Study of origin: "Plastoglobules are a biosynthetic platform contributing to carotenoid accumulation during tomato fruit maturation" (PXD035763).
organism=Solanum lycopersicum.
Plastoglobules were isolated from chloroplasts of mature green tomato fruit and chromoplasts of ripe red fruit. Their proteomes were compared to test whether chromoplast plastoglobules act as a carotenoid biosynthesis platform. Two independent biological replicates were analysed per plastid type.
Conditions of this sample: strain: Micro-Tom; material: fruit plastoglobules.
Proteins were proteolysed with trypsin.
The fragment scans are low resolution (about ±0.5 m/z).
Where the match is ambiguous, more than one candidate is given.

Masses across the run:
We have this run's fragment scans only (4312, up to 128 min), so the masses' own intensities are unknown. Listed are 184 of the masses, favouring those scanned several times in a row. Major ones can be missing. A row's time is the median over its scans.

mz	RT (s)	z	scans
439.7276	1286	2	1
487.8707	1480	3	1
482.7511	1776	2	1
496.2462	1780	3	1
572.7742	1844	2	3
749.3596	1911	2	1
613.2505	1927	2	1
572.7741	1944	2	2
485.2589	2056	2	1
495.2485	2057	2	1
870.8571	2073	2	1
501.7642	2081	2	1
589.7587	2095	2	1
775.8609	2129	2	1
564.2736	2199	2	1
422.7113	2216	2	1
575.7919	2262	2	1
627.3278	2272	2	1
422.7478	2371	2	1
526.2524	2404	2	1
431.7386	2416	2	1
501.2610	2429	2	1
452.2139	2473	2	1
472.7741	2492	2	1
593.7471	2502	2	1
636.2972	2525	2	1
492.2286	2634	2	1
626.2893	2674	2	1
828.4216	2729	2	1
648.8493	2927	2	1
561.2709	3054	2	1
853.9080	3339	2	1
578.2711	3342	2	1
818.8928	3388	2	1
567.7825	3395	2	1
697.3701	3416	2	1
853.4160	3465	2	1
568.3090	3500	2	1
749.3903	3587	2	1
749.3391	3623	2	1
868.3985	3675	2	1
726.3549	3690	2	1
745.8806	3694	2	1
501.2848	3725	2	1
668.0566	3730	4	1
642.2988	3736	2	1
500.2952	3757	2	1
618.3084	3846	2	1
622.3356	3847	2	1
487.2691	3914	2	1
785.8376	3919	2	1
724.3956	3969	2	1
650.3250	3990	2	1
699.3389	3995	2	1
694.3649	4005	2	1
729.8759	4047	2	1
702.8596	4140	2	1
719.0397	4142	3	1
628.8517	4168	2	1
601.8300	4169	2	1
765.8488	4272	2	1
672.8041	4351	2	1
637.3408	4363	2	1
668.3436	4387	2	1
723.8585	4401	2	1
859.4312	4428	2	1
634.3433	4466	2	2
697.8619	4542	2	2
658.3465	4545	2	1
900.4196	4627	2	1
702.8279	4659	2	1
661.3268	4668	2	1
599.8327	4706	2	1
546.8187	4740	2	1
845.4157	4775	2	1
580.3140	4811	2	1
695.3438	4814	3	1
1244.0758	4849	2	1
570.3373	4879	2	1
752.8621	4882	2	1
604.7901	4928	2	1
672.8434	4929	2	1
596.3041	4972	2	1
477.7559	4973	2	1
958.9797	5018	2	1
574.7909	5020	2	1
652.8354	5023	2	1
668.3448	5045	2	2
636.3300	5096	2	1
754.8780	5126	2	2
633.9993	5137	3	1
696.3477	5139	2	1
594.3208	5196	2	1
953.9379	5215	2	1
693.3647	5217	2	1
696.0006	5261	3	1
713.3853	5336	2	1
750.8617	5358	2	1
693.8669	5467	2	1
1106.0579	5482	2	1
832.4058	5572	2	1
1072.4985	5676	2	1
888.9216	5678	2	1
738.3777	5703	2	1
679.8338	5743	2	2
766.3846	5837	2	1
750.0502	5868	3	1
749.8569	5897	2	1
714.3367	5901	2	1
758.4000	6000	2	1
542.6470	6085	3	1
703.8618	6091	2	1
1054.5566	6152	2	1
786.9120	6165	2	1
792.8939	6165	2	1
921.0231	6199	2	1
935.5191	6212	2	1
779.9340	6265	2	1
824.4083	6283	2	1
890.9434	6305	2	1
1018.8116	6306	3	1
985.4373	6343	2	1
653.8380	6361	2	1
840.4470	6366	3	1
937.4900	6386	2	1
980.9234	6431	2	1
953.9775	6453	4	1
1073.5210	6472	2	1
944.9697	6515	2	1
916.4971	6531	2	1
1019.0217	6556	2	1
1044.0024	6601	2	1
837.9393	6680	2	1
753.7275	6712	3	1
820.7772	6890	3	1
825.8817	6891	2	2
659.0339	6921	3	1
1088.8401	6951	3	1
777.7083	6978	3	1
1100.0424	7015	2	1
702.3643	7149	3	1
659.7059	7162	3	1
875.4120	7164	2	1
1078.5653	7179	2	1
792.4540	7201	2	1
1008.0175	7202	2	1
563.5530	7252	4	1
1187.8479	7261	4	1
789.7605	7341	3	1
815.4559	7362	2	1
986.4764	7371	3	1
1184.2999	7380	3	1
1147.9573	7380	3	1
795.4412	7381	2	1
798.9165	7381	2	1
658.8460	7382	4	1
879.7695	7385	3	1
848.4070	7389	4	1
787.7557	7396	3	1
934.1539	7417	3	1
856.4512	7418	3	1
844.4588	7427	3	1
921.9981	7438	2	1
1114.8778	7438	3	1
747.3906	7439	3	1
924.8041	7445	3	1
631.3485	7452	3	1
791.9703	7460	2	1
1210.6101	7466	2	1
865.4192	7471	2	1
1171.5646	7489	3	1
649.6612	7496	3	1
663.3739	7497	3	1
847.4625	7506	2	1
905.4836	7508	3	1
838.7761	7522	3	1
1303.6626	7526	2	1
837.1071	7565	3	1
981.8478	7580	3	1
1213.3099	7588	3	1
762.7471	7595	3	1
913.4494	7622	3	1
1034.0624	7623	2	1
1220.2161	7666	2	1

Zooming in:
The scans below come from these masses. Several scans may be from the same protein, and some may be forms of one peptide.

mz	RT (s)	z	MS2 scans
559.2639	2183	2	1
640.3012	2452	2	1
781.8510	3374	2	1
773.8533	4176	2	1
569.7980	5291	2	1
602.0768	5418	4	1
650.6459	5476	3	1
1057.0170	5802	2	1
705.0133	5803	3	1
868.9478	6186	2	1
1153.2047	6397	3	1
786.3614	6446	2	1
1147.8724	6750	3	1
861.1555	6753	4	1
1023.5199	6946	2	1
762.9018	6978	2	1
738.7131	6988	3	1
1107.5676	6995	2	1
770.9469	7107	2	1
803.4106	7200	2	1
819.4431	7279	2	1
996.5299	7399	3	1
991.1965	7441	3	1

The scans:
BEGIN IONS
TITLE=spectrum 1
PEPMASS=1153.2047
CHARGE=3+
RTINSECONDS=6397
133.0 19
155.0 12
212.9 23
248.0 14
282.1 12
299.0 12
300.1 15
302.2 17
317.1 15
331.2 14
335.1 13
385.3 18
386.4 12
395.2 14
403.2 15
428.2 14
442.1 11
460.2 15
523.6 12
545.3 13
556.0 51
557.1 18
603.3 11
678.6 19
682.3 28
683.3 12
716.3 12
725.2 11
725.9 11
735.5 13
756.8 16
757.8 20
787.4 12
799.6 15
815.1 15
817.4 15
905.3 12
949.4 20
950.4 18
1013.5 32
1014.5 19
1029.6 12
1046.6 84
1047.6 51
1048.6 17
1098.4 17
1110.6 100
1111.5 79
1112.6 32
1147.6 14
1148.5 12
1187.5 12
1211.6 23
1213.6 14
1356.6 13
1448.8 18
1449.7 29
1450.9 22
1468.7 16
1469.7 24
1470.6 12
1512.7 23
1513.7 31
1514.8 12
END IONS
Ion assignments: 395.2 y3 +TM[Oxidation]K, 1013.5 y9, 1110.6 y10 +P, 556.0 y10 2+, 1211.6 y11 +T, 1512.7 y14 +PGF, 905.3 b9, 300.1 b3-H2O, 460.2 b4-H2O, 1147.6 precursor-H2O 3+, 1014.5 y9 iso1, 1111.5 y10 iso1
Possible identities:
  ETSC[Carbamidomethyl]PASGDFVISHSQELPGFTPPGSYTLTM[Oxidation]K, 0.60

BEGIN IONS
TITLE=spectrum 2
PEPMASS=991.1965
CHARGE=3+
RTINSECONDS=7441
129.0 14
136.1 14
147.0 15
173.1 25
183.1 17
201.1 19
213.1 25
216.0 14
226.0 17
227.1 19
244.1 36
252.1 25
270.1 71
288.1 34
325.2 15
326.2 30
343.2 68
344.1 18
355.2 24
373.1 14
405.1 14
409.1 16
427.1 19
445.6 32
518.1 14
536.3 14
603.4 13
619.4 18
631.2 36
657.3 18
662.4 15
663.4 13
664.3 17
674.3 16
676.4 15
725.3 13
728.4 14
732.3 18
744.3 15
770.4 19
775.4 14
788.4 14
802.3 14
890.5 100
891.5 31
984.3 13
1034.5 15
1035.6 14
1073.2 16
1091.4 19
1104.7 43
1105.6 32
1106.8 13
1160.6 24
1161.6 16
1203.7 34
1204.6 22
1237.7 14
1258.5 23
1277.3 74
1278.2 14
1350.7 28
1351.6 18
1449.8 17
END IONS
Ion assignments: 147.0 y1 +K, 536.3 y4 +YIL, 664.3 y5 +Q, 890.5 y7 +PE, 1104.7 y9 +LT, 1203.7 y10 +V, 1350.7 y11 +F, 1277.3 y22 2+, 201.1 b2 +IS, 288.1 b3 +S, 631.2 b6 +MPD, 744.3 b7 +I, 1449.8 b13, 725.3 b13 2+, 129.0 y1-H2O, 355.2 y3-H2O, 183.1 b2-H2O, 270.1 b3-H2O, 173.1 a2, 136.1 imm Y, 891.5 y7 iso1, 1105.6 y9 iso1, 1204.6 y10 iso1, 1351.6 y11 iso1
Possible identities:
  ISSMPDITFTIKDTAFVLTPEQYILK, 0.99

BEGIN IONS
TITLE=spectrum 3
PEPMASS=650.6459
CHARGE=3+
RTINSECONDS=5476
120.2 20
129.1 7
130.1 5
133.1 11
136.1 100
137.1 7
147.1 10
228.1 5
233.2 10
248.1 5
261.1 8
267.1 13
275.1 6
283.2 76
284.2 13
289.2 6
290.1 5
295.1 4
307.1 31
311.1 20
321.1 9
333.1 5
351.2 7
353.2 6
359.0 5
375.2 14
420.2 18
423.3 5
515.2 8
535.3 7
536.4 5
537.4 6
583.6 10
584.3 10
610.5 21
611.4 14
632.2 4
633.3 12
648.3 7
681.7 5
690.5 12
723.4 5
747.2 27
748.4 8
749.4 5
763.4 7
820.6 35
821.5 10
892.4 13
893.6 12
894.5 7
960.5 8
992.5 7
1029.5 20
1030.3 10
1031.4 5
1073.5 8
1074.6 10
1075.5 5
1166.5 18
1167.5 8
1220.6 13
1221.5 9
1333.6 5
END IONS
Ion assignments: 147.1 y1 +K, 307.1 y2 +C[Carbamidomethyl], 420.2 y3 +L, 535.3 y4 +D, 648.3 y5 +I, 763.4 y6 +D, 892.4 y7 +E, 1029.5 y8 +H, 515.2 y8 2+, 1166.5 y9 +H, 583.6 y9 2+, 633.3 y10 2+ +V, 690.5 y11 2+ +N, 747.2 y12 2+ +L, 820.6 y13 2+ +F, 311.1 b2 +YF, 129.1 y1-H2O, 289.2 y2-H2O, 283.2 a2, 893.6 b14-H2O 2+ or y14 2+, 120.2 imm F, 136.1 imm Y, 1030.3 y8 iso1, 1167.5 y9 iso1
Possible identities:
  YFFLNVHHEDIDLC[Carbamidomethyl]K, 0.99

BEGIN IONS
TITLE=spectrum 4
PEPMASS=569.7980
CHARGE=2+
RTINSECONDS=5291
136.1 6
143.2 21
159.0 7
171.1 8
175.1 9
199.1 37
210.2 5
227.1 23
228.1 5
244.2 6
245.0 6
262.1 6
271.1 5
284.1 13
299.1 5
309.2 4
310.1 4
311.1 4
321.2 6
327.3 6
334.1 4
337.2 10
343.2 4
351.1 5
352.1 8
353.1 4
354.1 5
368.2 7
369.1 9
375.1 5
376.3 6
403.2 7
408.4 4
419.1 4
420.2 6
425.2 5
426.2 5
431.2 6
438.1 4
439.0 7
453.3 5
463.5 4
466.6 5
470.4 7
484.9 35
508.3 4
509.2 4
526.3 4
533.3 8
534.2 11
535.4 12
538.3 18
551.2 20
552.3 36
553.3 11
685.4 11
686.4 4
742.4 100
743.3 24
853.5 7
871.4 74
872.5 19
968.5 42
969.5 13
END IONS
Ion assignments: 175.1 y1 +R, 262.1 y2 +S, 375.1 y3 +I, 538.3 y4 +Y, 685.4 y5 +F, 343.2 y5 2+, 742.4 y6 +G, 871.4 y7 +E, 968.5 y8 +P, 484.9 y8 2+, 171.1 b2 +GL, 244.2 y2-H2O, 245.0 y2-NH3, 853.5 y7-H2O, 143.2 a2, 369.1 a4, 426.2 a5, 136.1 imm Y, 686.4 y5 iso1, 743.3 y6 iso1, 872.5 y7 iso1, 969.5 y8 iso1
Possible identities:
  GLPEGFYISR, 0.99

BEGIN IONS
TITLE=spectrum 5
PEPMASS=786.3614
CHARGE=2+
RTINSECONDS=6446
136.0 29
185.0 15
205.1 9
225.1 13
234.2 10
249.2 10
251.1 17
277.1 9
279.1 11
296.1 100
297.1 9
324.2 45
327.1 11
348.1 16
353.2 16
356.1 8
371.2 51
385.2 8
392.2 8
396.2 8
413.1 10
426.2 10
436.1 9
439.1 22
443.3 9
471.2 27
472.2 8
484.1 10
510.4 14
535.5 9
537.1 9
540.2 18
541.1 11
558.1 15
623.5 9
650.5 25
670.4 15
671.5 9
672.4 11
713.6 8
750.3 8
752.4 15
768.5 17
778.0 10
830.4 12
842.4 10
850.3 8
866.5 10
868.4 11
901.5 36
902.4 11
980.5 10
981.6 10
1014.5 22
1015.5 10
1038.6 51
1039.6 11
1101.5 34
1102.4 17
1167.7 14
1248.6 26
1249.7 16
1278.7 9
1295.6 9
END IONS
Ion assignments: 234.2 y2 +SK, 371.2 y3 +H, 670.4 y5 +WI, 830.4 y6 +C[Carbamidomethyl], 901.5 y7 +A, 1014.5 y8 +I, 1101.5 y9 +S, 1248.6 y10 +F, 324.2 b2 +C[Carbamidomethyl]Y, 471.2 b3 +F, 353.2 y3-H2O, 540.2 b4-H2O, 296.1 a2, 136.0 imm Y, 472.2 b3 iso1, 1015.5 y8 iso1, 1102.4 y9 iso1, 1249.7 y10 iso1
Possible identities:
  C[Carbamidomethyl]YFSIAC[Carbamidomethyl]WIHSK, 0.99

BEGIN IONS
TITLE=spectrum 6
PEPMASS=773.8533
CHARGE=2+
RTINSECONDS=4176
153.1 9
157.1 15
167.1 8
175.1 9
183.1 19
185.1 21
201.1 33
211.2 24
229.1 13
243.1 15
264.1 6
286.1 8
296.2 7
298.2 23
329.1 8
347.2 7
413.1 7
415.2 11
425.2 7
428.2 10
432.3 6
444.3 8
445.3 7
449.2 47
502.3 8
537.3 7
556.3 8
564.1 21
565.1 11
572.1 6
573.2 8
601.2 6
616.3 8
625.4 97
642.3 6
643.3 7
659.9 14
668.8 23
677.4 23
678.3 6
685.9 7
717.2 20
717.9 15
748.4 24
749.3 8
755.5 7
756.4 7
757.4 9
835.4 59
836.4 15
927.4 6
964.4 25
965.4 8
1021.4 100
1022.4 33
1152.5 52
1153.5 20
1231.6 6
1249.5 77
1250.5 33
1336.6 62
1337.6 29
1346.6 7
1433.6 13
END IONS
Ion assignments: 175.1 y1 +R, 449.2 y3 +C[Carbamidomethyl]N, 564.1 y4 +D, 677.4 y5 +I, 748.4 y6 +A, 835.4 y7 +S, 964.4 y8 +E, 1021.4 y9 +G, 1152.5 y10 +M, 1249.5 y11 +P, 625.4 y11 2+, 1336.6 y12 +S, 668.8 y12 2+, 1433.6 y13 +P, 717.2 y13 2+, 211.2 b2 +IP, 298.2 b3 +S, 157.1 y1-H2O, 432.3 y3-NH3, 502.3 y9-H2O 2+, 1231.6 y11-H2O, 616.3 y11-H2O 2+, 659.9 y12-H2O 2+, 183.1 a2, 678.3 y5 iso1, 749.3 y6 iso1, 836.4 y7 iso1, 1022.4 y9 iso1, 1153.5 y10 iso1, 1250.5 y11 iso1, 1337.6 y12 iso1
Possible identities:
  IPSPMGESAIDC[Carbamidomethyl]NR, 0.99

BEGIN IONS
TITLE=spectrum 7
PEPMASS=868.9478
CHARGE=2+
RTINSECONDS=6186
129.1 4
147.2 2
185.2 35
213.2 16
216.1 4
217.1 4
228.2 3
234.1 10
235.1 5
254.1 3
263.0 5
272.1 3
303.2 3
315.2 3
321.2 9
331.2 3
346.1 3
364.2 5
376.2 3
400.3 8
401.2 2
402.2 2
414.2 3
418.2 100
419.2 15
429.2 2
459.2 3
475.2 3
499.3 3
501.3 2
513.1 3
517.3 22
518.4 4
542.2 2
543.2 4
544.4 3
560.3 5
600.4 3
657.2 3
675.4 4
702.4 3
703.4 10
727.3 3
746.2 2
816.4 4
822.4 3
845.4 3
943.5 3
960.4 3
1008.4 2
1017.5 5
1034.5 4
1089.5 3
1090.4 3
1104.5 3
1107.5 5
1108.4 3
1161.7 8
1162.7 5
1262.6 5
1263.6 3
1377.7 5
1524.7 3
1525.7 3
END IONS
Ion assignments: 147.2 y1 +K, 234.1 y2 +S, 321.2 y3 +S, 418.2 y4 +P, 517.3 y5 +V, 703.4 y6 +W, 816.4 y7 +L, 1104.5 y10 +SSN, 1161.7 y11 +G, 1262.6 y12 +T, 1377.7 y13 +D, 1524.7 y14 +F, 213.2 b2 +VI, 475.2 b4 +FD, 1034.5 b10, 129.1 y1-H2O, 216.1 y2-H2O, 303.2 y3-H2O, 400.3 y4-H2O, 499.3 y5-H2O, 702.4 b7-H2O, 185.2 a2, 419.2 y4 iso1, 518.4 y5 iso1, 1162.7 y11 iso1, 1263.6 y12 iso1, 1525.7 y14 iso1
Possible identities:
  VIFDTGSSNLWVPSSK, 0.99

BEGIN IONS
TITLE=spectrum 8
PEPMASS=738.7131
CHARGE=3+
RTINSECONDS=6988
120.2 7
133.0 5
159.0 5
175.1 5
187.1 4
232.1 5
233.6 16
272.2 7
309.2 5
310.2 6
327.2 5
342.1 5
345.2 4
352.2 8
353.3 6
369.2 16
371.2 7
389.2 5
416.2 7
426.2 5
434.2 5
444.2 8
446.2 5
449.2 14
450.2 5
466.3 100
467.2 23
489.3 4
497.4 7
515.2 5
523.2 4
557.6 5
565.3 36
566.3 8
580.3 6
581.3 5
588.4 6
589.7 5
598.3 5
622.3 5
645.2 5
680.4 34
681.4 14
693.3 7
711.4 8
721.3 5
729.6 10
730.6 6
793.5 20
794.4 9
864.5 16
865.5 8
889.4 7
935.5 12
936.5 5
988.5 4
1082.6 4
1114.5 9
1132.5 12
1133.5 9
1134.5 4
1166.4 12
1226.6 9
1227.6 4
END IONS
Ion assignments: 175.1 y1 +R, 272.2 y2 +P, 369.2 y3 +P, 466.3 y4 +P, 233.6 y4 2+, 565.3 y5 +V, 680.4 y6 +D, 793.5 y7 +L, 864.5 y8 +A, 935.5 y9 +A, 1082.6 y10 +F, 1226.6 y12 +SG, 159.0 b2 +TG, 345.2 b4 +EG, 444.2 b5 +V, 515.2 b6 +A, 889.4 b9 +TIC[Carbamidomethyl], 988.5 b10 +V, 1132.5 b12 +SG, 352.2 y3-NH3, 449.2 y4-NH3, 327.2 b4-H2O, 426.2 b5-H2O, 598.3 b7-H2O, 1114.5 b12-H2O, 416.2 a5, 450.2 y4-NH3 iso1, 467.2 y4 iso1, 566.3 y5 iso1, 681.4 y6 iso1, 794.4 y7 iso1, 865.5 y8 iso1, 936.5 y9 iso1, 1133.5 b12 iso1, 1227.6 y12 iso1
Possible identities:
  TGEGVATIC[Carbamidomethyl]VSGFAALDVPPPR, 0.99

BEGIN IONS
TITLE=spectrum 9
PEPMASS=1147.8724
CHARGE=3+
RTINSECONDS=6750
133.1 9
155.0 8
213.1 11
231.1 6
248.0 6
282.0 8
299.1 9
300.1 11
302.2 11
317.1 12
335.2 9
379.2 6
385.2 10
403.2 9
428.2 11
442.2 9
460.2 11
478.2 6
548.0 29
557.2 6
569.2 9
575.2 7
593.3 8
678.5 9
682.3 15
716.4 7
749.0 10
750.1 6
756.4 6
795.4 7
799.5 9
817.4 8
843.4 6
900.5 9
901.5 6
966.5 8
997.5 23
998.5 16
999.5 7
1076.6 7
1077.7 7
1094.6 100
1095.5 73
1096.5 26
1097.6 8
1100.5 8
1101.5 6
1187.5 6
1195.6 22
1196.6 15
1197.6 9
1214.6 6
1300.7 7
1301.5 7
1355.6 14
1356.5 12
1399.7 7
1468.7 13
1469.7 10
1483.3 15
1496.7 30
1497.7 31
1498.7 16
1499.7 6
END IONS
Ion assignments: 379.2 y3 +TMK, 593.3 y5 +TL, 756.4 y6 +Y, 843.4 y7 +S, 900.5 y8 +G, 997.5 y9 +P, 1094.6 y10 +P, 548.0 y10 2+, 1195.6 y11 +T, 1399.7 y13 +GF, 1496.7 y14 +P, 749.0 y14 2+, 1355.6 y25 2+, 231.1 b2 +ET, 478.2 b4 +SC[Carbamidomethyl], 575.2 b5 +P, 1076.6 y10-H2O, 213.1 b2-H2O, 300.1 b3-H2O, 460.2 b4-H2O, 557.2 b5-H2O, 901.5 y8 iso1, 998.5 y9 iso1, 1095.5 y10 iso1, 1196.6 y11 iso1, 1497.7 y14 iso1
Possible identities:
  ETSC[Carbamidomethyl]PASGDFVISHSQELPGFTPPGSYTLTMK, 0.90

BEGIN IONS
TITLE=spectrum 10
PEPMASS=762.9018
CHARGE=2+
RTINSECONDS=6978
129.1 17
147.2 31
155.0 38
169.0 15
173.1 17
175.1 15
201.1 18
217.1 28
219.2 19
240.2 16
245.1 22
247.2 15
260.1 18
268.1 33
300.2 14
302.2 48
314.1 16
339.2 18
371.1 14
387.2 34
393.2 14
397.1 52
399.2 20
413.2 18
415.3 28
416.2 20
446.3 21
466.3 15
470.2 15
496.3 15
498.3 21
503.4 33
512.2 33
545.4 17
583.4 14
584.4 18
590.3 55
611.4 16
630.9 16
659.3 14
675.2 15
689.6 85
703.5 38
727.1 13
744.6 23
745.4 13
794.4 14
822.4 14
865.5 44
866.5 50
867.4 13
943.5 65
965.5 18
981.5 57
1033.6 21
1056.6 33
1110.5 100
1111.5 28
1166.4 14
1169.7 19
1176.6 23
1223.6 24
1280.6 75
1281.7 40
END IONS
Ion assignments: 147.2 y1 +K, 260.1 y2 +L, 503.4 y5 +SGV, 590.3 y6 +S, 703.5 y7 +I, 866.5 y8 +Y, 981.5 y9 +D, 1110.5 y10 +E, 1223.6 y11 +I, 1280.6 y12 +G, 689.6 y13 2+ +P, 245.1 b2 +FP, 302.2 b3 +G, 415.3 b4 +I, 659.3 b6 +ED, 822.4 b7 +Y, 1166.4 b11, 129.1 y1-H2O, 397.1 b4-H2O, 217.1 a2, 387.2 a4, 794.4 a7, 867.4 y8 iso1, 1111.5 y10 iso1, 1281.7 y12 iso1
Possible identities:
  FPGIEDYISSGVLK, 0.99

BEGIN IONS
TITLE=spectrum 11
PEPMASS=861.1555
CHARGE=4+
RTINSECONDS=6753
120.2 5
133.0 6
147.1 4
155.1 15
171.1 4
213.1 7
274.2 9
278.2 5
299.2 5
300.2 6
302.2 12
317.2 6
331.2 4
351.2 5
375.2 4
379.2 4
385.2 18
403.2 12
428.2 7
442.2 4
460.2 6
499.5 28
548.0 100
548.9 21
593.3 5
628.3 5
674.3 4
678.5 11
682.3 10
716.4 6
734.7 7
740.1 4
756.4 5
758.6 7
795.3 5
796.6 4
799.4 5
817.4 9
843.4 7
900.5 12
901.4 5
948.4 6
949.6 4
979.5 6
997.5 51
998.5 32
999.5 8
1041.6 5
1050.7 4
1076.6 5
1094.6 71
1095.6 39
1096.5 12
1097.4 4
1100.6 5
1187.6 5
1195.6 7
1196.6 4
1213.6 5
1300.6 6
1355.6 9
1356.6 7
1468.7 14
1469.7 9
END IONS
The same neutral mass as scan 9, in a different charge state and at about the same time. Recurring here: that scan's y5, y6, y7, y8, y9, y10, y10 2+ and y25 2+.
Ion assignments: 147.1 y1 +K, 278.2 y2 +M, 379.2 y3 +T, 593.3 y5 +TL, 756.4 y6 +Y, 843.4 y7 +S, 900.5 y8 +G, 997.5 y9 +P, 499.5 y9 2+, 1094.6 y10 +P, 548.0 y10 2+, 1355.6 y25 2+, 1050.7 b20 2+, 979.5 y9-H2O, 1076.6 y10-H2O, 213.1 b2-H2O, 300.2 b3-H2O, 460.2 b4-H2O, 628.3 b6-H2O, 1041.6 b20-H2O 2+, 120.2 imm F, 901.4 y8 iso1, 998.5 y9 iso1, 1095.6 y10 iso1
Possible identities:
  ETSC[Carbamidomethyl]PASGDFVISHSQELPGFTPPGSYTLTMK, 0.90

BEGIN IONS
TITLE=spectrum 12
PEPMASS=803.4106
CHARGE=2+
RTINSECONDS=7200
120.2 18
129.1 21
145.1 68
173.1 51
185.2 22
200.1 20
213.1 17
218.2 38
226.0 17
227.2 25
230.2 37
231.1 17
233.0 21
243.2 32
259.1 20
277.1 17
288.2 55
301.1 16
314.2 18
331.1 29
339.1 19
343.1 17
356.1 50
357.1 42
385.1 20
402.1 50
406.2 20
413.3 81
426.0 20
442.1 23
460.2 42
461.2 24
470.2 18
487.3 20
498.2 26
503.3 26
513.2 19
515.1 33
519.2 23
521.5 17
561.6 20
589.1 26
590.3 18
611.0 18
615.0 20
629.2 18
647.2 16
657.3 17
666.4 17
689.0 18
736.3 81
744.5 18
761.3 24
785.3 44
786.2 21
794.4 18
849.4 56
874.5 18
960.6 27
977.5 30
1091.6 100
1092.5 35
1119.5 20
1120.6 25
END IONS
Ion assignments: 218.2 y2 +AK, 331.1 y3 +I, 460.2 y4 +E, 589.1 y5 +E, 736.3 y6 +F, 849.4 y7 +L, 977.5 y8 +Q, 1091.6 y9 +N, 173.1 b2 +TA, 288.2 b3 +D, 402.1 b4 +N, 515.1 b5 +I, 629.2 b6 +N, 129.1 y1-H2O, 200.1 y2-H2O, 314.2 y3-NH3, 385.1 b4-NH3, 498.2 b5-NH3, 145.1 a2, 487.3 a5, 794.4 precursor-H2O 2+, 1092.5 y9 iso1
Possible identities:
  TADNINQLFEEIAK, 0.99

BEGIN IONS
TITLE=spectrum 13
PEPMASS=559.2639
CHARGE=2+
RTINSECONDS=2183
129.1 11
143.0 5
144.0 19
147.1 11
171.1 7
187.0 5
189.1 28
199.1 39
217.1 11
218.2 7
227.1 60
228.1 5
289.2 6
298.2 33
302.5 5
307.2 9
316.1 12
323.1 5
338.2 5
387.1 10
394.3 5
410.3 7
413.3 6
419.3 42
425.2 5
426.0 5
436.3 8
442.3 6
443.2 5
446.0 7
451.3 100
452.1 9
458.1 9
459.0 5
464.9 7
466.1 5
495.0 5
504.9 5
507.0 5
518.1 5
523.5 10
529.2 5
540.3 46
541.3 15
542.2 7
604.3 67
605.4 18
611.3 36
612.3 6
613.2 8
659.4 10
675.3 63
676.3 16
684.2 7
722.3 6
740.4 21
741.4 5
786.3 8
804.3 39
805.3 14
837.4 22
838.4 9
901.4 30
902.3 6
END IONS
Ion assignments: 147.1 y1 +K, 289.2 y3 +AA, 436.3 y4 +M[Oxidation], 604.3 y6 +PA, 675.3 y7 +A, 338.2 y7 2+, 804.3 y8 +E, 901.4 y9 +P, 451.3 y9 2+, 217.1 b2 +DT, 611.3 b6, 129.1 y1-H2O, 786.3 y8-H2O, 199.1 b2-H2O, 425.2 b4-H2O, 189.1 a2, 605.4 y6 iso1, 612.3 b6 iso1, 676.3 y7 iso1, 805.3 y8 iso1, 902.3 y9 iso1
Possible identities:
  DTPEAPAM[Oxidation]AAK, 0.99

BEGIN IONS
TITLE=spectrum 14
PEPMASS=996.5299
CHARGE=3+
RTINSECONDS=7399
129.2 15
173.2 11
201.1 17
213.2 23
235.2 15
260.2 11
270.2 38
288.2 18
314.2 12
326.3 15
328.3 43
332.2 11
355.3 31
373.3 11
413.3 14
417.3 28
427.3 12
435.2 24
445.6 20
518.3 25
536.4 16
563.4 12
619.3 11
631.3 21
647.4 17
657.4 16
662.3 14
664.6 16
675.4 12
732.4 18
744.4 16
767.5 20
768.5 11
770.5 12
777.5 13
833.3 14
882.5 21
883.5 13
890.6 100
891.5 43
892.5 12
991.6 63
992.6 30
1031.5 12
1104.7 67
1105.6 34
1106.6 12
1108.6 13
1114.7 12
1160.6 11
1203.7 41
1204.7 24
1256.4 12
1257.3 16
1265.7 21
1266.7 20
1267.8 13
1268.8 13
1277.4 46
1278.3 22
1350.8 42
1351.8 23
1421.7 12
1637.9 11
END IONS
Against scan 2, this peptide measures about 16.00 Da heavier. The peaks in common include that scan's b2, b3, y4, y5, y7, y9, y10 and y22 2+. Shifted by that mass: that scan's b6 to 647.4.
Ion assignments: 260.2 y2 +LK, 373.3 y3 +I, 536.4 y4 +Y, 664.6 y5 +Q, 890.6 y7 +PE, 991.6 y8 +T, 1104.7 y9 +L, 1203.7 y10 +V, 1114.7 y19 2+, 1277.4 y22 2+ +PDI, 201.1 b2 +IS, 288.2 b3 +S, 435.2 b4 +M[Oxidation], 647.4 b6 +PD, 129.2 y1-H2O, 355.3 y3-H2O, 518.3 y4-H2O, 270.2 b3-H2O, 417.3 b4-H2O, 173.2 a2, 619.3 a6, 732.4 a7, 1350.8 y11 or b12, 1421.7 y12 or b25 2+, 1637.9 y14 or b15, 891.5 y7 iso1, 992.6 y8 iso1, 1105.6 y9 iso1, 1204.7 y10 iso1
Possible identities:
  ISSM[Oxidation]PDITFTIKDTAFVLTPEQYILK, 0.99

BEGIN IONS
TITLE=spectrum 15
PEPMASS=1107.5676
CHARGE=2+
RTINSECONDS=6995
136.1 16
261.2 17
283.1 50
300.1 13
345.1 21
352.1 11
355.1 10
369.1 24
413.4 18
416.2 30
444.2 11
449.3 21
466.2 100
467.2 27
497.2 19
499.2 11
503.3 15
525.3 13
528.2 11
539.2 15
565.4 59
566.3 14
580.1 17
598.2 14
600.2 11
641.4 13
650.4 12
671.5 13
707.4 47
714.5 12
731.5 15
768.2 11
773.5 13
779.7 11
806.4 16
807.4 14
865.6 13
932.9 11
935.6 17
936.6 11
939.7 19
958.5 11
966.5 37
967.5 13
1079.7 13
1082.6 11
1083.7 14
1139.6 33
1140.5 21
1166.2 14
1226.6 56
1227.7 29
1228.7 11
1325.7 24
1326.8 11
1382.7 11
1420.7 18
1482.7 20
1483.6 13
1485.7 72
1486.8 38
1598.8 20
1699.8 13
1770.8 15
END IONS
Same neutral mass as scan 8, at another charge and at about the same time. The peaks in common include scan 8's b4, b5, y3, y4, y5, y9, y10 and y12.
Ion assignments: 369.1 y3 +PPR, 466.2 y4 +P, 565.4 y5 +V, 935.6 y9, 1082.6 y10 +F, 1139.6 y11 +G, 1226.6 y12 +S, 1325.7 y13 +V, 1485.7 y14 +C[Carbamidomethyl], 1598.8 y15 +I, 1699.8 y16 +T, 1770.8 y17 +A, 345.1 b4, 444.2 b5 +V, 449.3 y4-NH3, 497.2 b6-H2O, 598.2 b7-H2O, 416.2 a5, 467.2 y4 iso1, 566.3 y5 iso1, 936.6 y9 iso1, 1140.5 y11 iso1, 1227.7 y12 iso1, 1326.8 y13 iso1, 1486.8 y14 iso1
Possible identities:
  TGEGVATIC[Carbamidomethyl]VSGFAALDVPPPR, 0.99

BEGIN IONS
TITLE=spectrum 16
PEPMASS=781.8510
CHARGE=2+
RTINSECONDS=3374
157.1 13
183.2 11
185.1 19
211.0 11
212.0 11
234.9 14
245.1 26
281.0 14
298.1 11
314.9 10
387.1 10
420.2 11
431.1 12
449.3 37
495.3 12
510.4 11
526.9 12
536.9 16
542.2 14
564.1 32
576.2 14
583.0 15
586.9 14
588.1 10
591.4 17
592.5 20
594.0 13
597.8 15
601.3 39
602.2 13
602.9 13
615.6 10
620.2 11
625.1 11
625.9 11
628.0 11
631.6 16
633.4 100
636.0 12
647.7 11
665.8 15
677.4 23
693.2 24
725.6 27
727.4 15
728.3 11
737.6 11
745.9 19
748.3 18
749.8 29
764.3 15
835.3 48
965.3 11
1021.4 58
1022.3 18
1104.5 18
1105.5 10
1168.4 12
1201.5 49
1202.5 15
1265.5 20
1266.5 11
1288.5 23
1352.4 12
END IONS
Compared with scan 6, the neutral mass is about 16.00 Da heavier. The peaks in common include scan 6's b2, b3, y3, y4, y6, y7 and y9. Moved by the same mass, divided by the ion's charge: scan 6's y10 to 1168.4, y11 to 1265.5, y11 2+ to 633.4, y12 to 1352.4.
Ion assignments: 449.3 y3 +C[Carbamidomethyl]NR, 564.1 y4 +D, 748.3 y6 +AI, 835.3 y7 +S, 1021.4 y9 +GE, 1168.4 y10 +M[Oxidation], 1265.5 y11 +P, 633.4 y11 2+, 1352.4 y12 +S, 211.0 b2 +IP, 298.1 b3 +S, 542.2 b5 +PM[Oxidation], 157.1 y1-H2O, 431.1 y3-H2O, 183.2 a2, 1022.3 y9 iso1, 1266.5 y11 iso1
Possible identities:
  IPSPM[Oxidation]GESAIDC[Carbamidomethyl]NR, 0.99

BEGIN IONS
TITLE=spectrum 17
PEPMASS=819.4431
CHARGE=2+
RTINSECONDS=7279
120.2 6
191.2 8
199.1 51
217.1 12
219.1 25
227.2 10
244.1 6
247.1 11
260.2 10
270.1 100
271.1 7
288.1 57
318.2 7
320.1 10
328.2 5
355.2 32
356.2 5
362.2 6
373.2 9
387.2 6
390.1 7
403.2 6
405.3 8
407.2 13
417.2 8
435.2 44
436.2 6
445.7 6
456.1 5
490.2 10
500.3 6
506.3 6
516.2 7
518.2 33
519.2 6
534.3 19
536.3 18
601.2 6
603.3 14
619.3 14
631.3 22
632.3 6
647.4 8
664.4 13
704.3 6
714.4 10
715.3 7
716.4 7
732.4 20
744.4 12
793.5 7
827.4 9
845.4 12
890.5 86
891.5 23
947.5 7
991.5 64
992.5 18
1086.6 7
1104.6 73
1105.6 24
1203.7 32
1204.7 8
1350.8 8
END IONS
Relative to scan 2, the neutral mass is about 1333.70 Da lighter. Shared peaks include scan 2's y4, y5, y7, y9, y10 and y11.
Ion assignments: 260.2 y2 +LK, 373.2 y3 +I, 536.3 y4 +Y, 664.4 y5 +Q, 793.5 y6 +E, 890.5 y7 +P, 445.7 y7 2+, 991.5 y8 +T, 1104.6 y9 +L, 1203.7 y10 +V, 1350.8 y11 +F, 217.1 b2 +DT, 288.1 b3 +A, 435.2 b4 +F, 534.3 b5 +V, 647.4 b6 +L, 845.4 b8 +TP, 355.2 y3-H2O, 518.2 y4-H2O, 1086.6 y9-H2O, 199.1 b2-H2O, 270.1 b3-H2O, 417.2 b4-H2O, 516.2 b5-H2O, 827.4 b8-H2O, 407.2 a4, 506.3 a5, 619.3 a6, 436.2 b4 iso1, 519.2 y4-H2O iso1, 891.5 y7 iso1, 992.5 y8 iso1, 1105.6 y9 iso1, 1204.7 y10 iso1
Possible identities:
  DTAFVLTPEQYILK, 0.99

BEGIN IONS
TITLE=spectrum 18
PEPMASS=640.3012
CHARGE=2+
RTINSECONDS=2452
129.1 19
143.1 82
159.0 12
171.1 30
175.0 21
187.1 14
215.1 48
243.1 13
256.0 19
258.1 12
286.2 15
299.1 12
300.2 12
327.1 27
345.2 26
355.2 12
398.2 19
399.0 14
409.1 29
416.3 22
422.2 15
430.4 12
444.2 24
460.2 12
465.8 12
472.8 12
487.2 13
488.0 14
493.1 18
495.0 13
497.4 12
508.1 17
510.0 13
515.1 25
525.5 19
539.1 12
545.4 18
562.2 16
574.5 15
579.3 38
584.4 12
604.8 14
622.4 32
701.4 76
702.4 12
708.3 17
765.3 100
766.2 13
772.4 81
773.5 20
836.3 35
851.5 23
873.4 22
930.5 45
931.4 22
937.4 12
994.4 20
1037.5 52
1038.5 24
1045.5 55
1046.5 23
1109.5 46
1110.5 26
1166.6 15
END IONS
Ion assignments: 175.0 y1 +R, 409.1 y3 +SM[Oxidation], 508.1 y4 +V, 579.3 y5 +A, 708.3 y6 +E, 765.3 y7 +G, 836.3 y8 +A, 937.4 y9 +T, 994.4 y10 +G, 1109.5 y11 +D, 604.8 y12 2+ +V, 171.1 b2 +AV, 286.2 b3 +D, 444.2 b5 +GT, 515.1 b6 +A, 701.4 b8 +GE, 772.4 b9 +A, 562.2 y5-NH3, 143.1 a2, 258.1 a3, 416.3 a5, 702.4 b8 iso1, 766.2 y7 iso1, 773.5 b9 iso1, 1110.5 y11 iso1
Possible identities:
  AVDGTAGEAVSM[Oxidation]R, 0.99

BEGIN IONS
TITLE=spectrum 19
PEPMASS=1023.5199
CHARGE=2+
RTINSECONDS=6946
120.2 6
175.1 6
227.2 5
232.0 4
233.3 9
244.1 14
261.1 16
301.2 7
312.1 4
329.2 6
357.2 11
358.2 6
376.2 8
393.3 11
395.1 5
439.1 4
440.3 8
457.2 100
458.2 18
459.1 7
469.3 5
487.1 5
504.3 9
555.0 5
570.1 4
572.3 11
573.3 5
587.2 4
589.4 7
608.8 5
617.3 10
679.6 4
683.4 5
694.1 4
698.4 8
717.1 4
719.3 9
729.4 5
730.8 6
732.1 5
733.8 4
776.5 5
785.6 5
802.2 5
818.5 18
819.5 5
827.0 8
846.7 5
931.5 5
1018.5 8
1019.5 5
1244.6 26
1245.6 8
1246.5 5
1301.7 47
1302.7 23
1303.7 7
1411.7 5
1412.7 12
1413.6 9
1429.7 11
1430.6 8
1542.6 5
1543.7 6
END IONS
Ion assignments: 175.1 y1 +R, 232.0 y2 +G, 457.2 y4 +PQ, 572.3 y5 +D, 719.3 y6 +F, 818.5 y7 +V, 931.5 y8 +I, 1018.5 y9 +S, 1244.6 y11 +PE, 1301.7 y12 +G, 1429.7 y13 +Q, 1542.6 y14 +I, 261.1 b2 +FL, 376.2 b3 +D, 504.3 b4 +Q, 617.3 b5 +I, 440.3 y4-NH3, 1411.7 y13-H2O, 1412.7 y13-NH3, 827.0 y15-H2O 2+, 244.1 b2-NH3, 487.1 b4-NH3, 233.3 a2, 589.4 a5, 458.2 y4 iso1, 573.3 y5 iso1, 819.5 y7 iso1, 1019.5 y9 iso1, 1245.6 y11 iso1, 1302.7 y12 iso1, 1413.6 y13-NH3 iso1, 1430.6 y13 iso1, 1543.7 y14 iso1
Possible identities:
  FLDQIQGPESIVFDPQGR, 0.99

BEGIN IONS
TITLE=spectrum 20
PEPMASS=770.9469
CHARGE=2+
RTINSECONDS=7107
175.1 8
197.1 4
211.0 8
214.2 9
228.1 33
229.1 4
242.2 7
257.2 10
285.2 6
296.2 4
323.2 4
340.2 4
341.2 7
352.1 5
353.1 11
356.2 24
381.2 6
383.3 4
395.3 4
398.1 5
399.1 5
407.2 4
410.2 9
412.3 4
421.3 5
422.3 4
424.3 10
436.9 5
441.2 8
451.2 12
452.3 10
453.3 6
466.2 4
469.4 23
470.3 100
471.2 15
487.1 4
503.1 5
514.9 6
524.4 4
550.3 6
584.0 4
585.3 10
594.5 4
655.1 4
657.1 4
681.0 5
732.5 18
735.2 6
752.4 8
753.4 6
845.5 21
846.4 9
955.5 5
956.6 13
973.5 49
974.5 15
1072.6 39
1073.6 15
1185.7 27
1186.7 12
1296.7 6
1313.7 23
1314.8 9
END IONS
Ion assignments: 175.1 y1 +R, 470.3 y4 +PVV, 585.3 y5 +D, 732.5 y6 +F, 845.5 y7 +L, 973.5 y8 +Q, 1072.6 y9 +V, 1185.7 y10 +L, 1313.7 y11 +Q, 228.1 b2 +VQ, 469.4 b4 +QL, 956.6 b8, 257.2 y2-NH3, 955.5 y8-H2O, 1296.7 y11-NH3, 211.0 b2-NH3, 451.2 b4-H2O, 550.3 b5-H2O, 441.2 a4, 356.2 b3 or y3-NH3, 471.2 y4 iso1, 846.4 y7 iso1, 974.5 y8 iso1, 1073.6 y9 iso1, 1186.7 y10 iso1, 1314.8 y11 iso1
Possible identities:
  VQQLVQLFDPVVR, 0.99

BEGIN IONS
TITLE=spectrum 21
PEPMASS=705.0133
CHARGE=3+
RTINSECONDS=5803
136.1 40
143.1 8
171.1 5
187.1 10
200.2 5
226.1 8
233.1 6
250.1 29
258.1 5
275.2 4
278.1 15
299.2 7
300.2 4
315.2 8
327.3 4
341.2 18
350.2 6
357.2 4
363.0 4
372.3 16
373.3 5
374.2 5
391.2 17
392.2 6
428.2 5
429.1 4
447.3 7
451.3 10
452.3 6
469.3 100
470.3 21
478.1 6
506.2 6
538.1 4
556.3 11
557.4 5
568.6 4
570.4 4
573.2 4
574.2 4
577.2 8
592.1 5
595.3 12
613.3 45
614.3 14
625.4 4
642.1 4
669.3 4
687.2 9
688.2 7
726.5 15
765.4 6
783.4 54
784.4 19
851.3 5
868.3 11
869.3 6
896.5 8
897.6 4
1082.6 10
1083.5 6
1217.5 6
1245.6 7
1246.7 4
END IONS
Ion assignments: 275.2 y2 +QK, 372.3 y3 +P, 469.3 y4 +P, 556.3 y5 +S, 613.3 y6 +G, 726.5 y7 +I, 783.4 y8 +G, 896.5 y9 +I, 1082.6 y11 +GE, 1245.6 y12 +Y, 278.1 b2 +NY, 391.2 b3 +L, 506.2 b4 +D, 577.2 b5 +A, 868.3 b7 +QY, 1217.5 b10 +YGE, 258.1 y2-NH3, 451.3 y4-H2O, 595.3 y6-H2O, 765.4 y8-H2O, 851.3 b7-NH3, 250.1 a2, 136.1 imm Y, 470.3 y4 iso1, 557.4 y5 iso1, 614.3 y6 iso1, 784.4 y8 iso1, 869.3 b7 iso1, 897.6 y9 iso1, 1083.5 y11 iso1, 1246.7 y12 iso1
Possible identities:
  NYLDAQYYGEIGIGSPPQK, 0.99

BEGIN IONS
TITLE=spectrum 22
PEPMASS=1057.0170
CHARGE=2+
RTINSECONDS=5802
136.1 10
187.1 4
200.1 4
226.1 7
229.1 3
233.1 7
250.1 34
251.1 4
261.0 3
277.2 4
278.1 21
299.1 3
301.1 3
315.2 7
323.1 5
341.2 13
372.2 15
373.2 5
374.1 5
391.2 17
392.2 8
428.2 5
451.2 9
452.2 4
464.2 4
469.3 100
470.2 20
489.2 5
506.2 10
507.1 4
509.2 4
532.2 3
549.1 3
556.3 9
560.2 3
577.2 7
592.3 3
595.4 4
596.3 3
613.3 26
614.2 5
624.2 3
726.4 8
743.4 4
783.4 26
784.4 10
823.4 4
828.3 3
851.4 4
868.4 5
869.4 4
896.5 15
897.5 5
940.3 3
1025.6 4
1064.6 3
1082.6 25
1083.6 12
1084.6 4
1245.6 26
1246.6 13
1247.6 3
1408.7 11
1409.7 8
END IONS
Same neutral mass as scan 21, at another charge and at about the same time. The peaks in common include that scan's y4, y5, y6, y7, y8, y9, y11 and y12.
Ion assignments: 372.2 y3 +PQK, 469.3 y4 +P, 556.3 y5 +S, 613.3 y6 +G, 726.4 y7 +I, 783.4 y8 +G, 896.5 y9 +I, 1025.6 y10 +E, 1082.6 y11 +G, 1245.6 y12 +Y, 1408.7 y13 +Y, 278.1 b2 +NY, 391.2 b3 +L, 506.2 b4 +D, 577.2 b5 +A, 868.4 b7 +QY, 451.2 y4-H2O, 595.4 y6-H2O, 1064.6 y11-H2O, 261.0 b2-NH3, 489.2 b4-NH3, 560.2 b5-NH3, 851.4 b7-NH3, 250.1 a2, 136.1 imm Y, 470.2 y4 iso1, 507.1 b4 iso1, 614.2 y6 iso1, 784.4 y8 iso1, 869.4 b7 iso1, 897.5 y9 iso1, 1083.6 y11 iso1, 1246.6 y12 iso1, 1409.7 y13 iso1
Possible identities:
  NYLDAQYYGEIGIGSPPQK, 0.99

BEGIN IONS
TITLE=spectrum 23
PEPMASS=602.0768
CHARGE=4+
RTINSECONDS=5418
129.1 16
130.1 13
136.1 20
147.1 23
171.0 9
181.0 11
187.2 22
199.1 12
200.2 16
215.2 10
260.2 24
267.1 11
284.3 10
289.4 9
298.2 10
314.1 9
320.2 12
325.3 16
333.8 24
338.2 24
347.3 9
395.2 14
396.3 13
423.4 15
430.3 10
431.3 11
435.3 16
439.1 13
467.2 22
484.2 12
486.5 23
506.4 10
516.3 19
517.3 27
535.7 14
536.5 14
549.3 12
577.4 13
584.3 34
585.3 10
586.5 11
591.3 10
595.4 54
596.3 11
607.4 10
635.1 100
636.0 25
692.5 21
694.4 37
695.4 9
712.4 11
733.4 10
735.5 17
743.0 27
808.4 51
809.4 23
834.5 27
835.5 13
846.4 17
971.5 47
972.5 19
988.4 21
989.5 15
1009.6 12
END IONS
Ion assignments: 147.1 y1 +K, 260.2 y2 +I, 423.4 y3 +Y, 607.4 y5 +AL, 735.5 y6 +Q, 834.5 y7 +V, 971.5 y8 +H, 486.5 y8 2+, 586.5 y10 2+ +TV, 635.1 y11 2+ +P, 692.5 y12 2+ +D, 743.0 y13 2+ +T, 338.2 b3 +SLH, 467.2 b4 +E, 595.4 b5 +Q, 298.2 b5 2+, 694.4 b6 +V, 808.4 b7 +N, 129.1 y1-H2O, 320.2 b3-H2O, 136.1 imm Y, 596.3 b5 iso1, 695.4 b6 iso1, 809.4 b7 iso1, 835.5 y7 iso1, 972.5 y8 iso1
Possible identities:
  SLHEQVNITDPTVHVQALYIK, 0.99

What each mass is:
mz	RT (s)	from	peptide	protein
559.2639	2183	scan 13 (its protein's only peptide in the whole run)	DTPEAPAM[Oxidation]AAK	Dicarboxylate transporter 2.1, chloroplastic (A0A3Q7ERA2) (rests on one peptide)
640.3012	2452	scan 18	AVDGTAGEAVSM[Oxidation]R	Saccharopine dehydrogenase NADP binding domain-containing protein (A0A3Q7IYU4)
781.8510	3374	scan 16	IPSPM[Oxidation]GESAIDC[Carbamidomethyl]NR	Aspartic proteinase (A0A3Q7EQQ1)
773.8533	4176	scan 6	IPSPMGESAIDC[Carbamidomethyl]NR	Aspartic proteinase (A0A3Q7EQQ1)
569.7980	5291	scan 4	GLPEGFYISR	AB hydrolase-1 domain-containing protein (A0A3Q7F611)
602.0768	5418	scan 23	SLHEQVNITDPTVHVQALYIK	AB hydrolase-1 domain-containing protein (A0A3Q7F611)
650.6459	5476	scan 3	YFFLNVHHEDIDLC[Carbamidomethyl]K	MD-2-related lipid-recognition domain-containing protein (A0A3Q7E8A8)
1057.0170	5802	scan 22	NYLDAQYYGEIGIGSPPQK	Aspartic proteinase (A0A3Q7EQQ1)
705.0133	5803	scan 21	NYLDAQYYGEIGIGSPPQK	Aspartic proteinase (A0A3Q7EQQ1)
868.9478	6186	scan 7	VIFDTGSSNLWVPSSK	Aspartic proteinase (A0A3Q7EQQ1)
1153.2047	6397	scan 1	ETSC[Carbamidomethyl]PASGDFVISHSQELPGFTPPGSYTLTM[Oxidation]K (uncertain)	MD-2-related lipid-recognition domain-containing protein (A0A3Q7E8A8), if the peptide is right
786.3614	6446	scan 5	C[Carbamidomethyl]YFSIAC[Carbamidomethyl]WIHSK	Aspartic proteinase (A0A3Q7EQQ1)
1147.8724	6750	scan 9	ETSC[Carbamidomethyl]PASGDFVISHSQELPGFTPPGSYTLTMK	MD-2-related lipid-recognition domain-containing protein (A0A3Q7E8A8)
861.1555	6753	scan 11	ETSC[Carbamidomethyl]PASGDFVISHSQELPGFTPPGSYTLTMK	MD-2-related lipid-recognition domain-containing protein (A0A3Q7E8A8)
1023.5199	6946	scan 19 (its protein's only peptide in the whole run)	FLDQIQGPESIVFDPQGR	Strictosidine synthase conserved region domain-containing protein (A0A3Q7J1J0) (rests on one peptide)
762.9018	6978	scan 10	FPGIEDYISSGVLK	AB hydrolase-1 domain-containing protein (A0A3Q7F611)
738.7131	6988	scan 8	TGEGVATIC[Carbamidomethyl]VSGFAALDVPPPR	Aspartic proteinase (A0A3Q7EQQ1)
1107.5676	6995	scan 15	TGEGVATIC[Carbamidomethyl]VSGFAALDVPPPR	Aspartic proteinase (A0A3Q7EQQ1)
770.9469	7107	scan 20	VQQLVQLFDPVVR	Saccharopine dehydrogenase NADP binding domain-containing protein (A0A3Q7IYU4)
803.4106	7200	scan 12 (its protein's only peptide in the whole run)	TADNINQLFEEIAK	Uncharacterized protein (A0A3Q7IQD2) (rests on one peptide)
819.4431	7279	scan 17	DTAFVLTPEQYILK	Aspartic proteinase (A0A3Q7EQQ1)
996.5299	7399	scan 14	ISSM[Oxidation]PDITFTIKDTAFVLTPEQYILK	Aspartic proteinase (A0A3Q7EQQ1)
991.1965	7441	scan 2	ISSMPDITFTIKDTAFVLTPEQYILK	Aspartic proteinase (A0A3Q7EQQ1)

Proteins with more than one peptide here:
- Scans 2, 5, 6, 7, 8, 14, 15, 16, 17, 21 and 22: 7 peptides of Aspartic proteinase (A0A3Q7EQQ1). These scans cover residues 77-95, 98-125 and 414-475 of its 534 residues.
- Scans 3, 9 and 11: 2 peptides of MD-2-related lipid-recognition domain-containing protein (LOC101249001, A0A3Q7E8A8). These scans cover residues 82-128 of its 159 residues. Scan 1 may belong here too.
- Scans 4, 10 and 23: 3 peptides of AB hydrolase-1 domain-containing protein (LOC101265883, A0A3Q7F611). These scans cover residues 141-150, 232-252 and 261-274 of its 315 residues.
- Scans 18 and 20: 2 peptides of Saccharopine dehydrogenase NADP binding domain-containing protein (LOC101266790, A0A3Q7IYU4). These scans cover residues 311-336 of its 430 residues.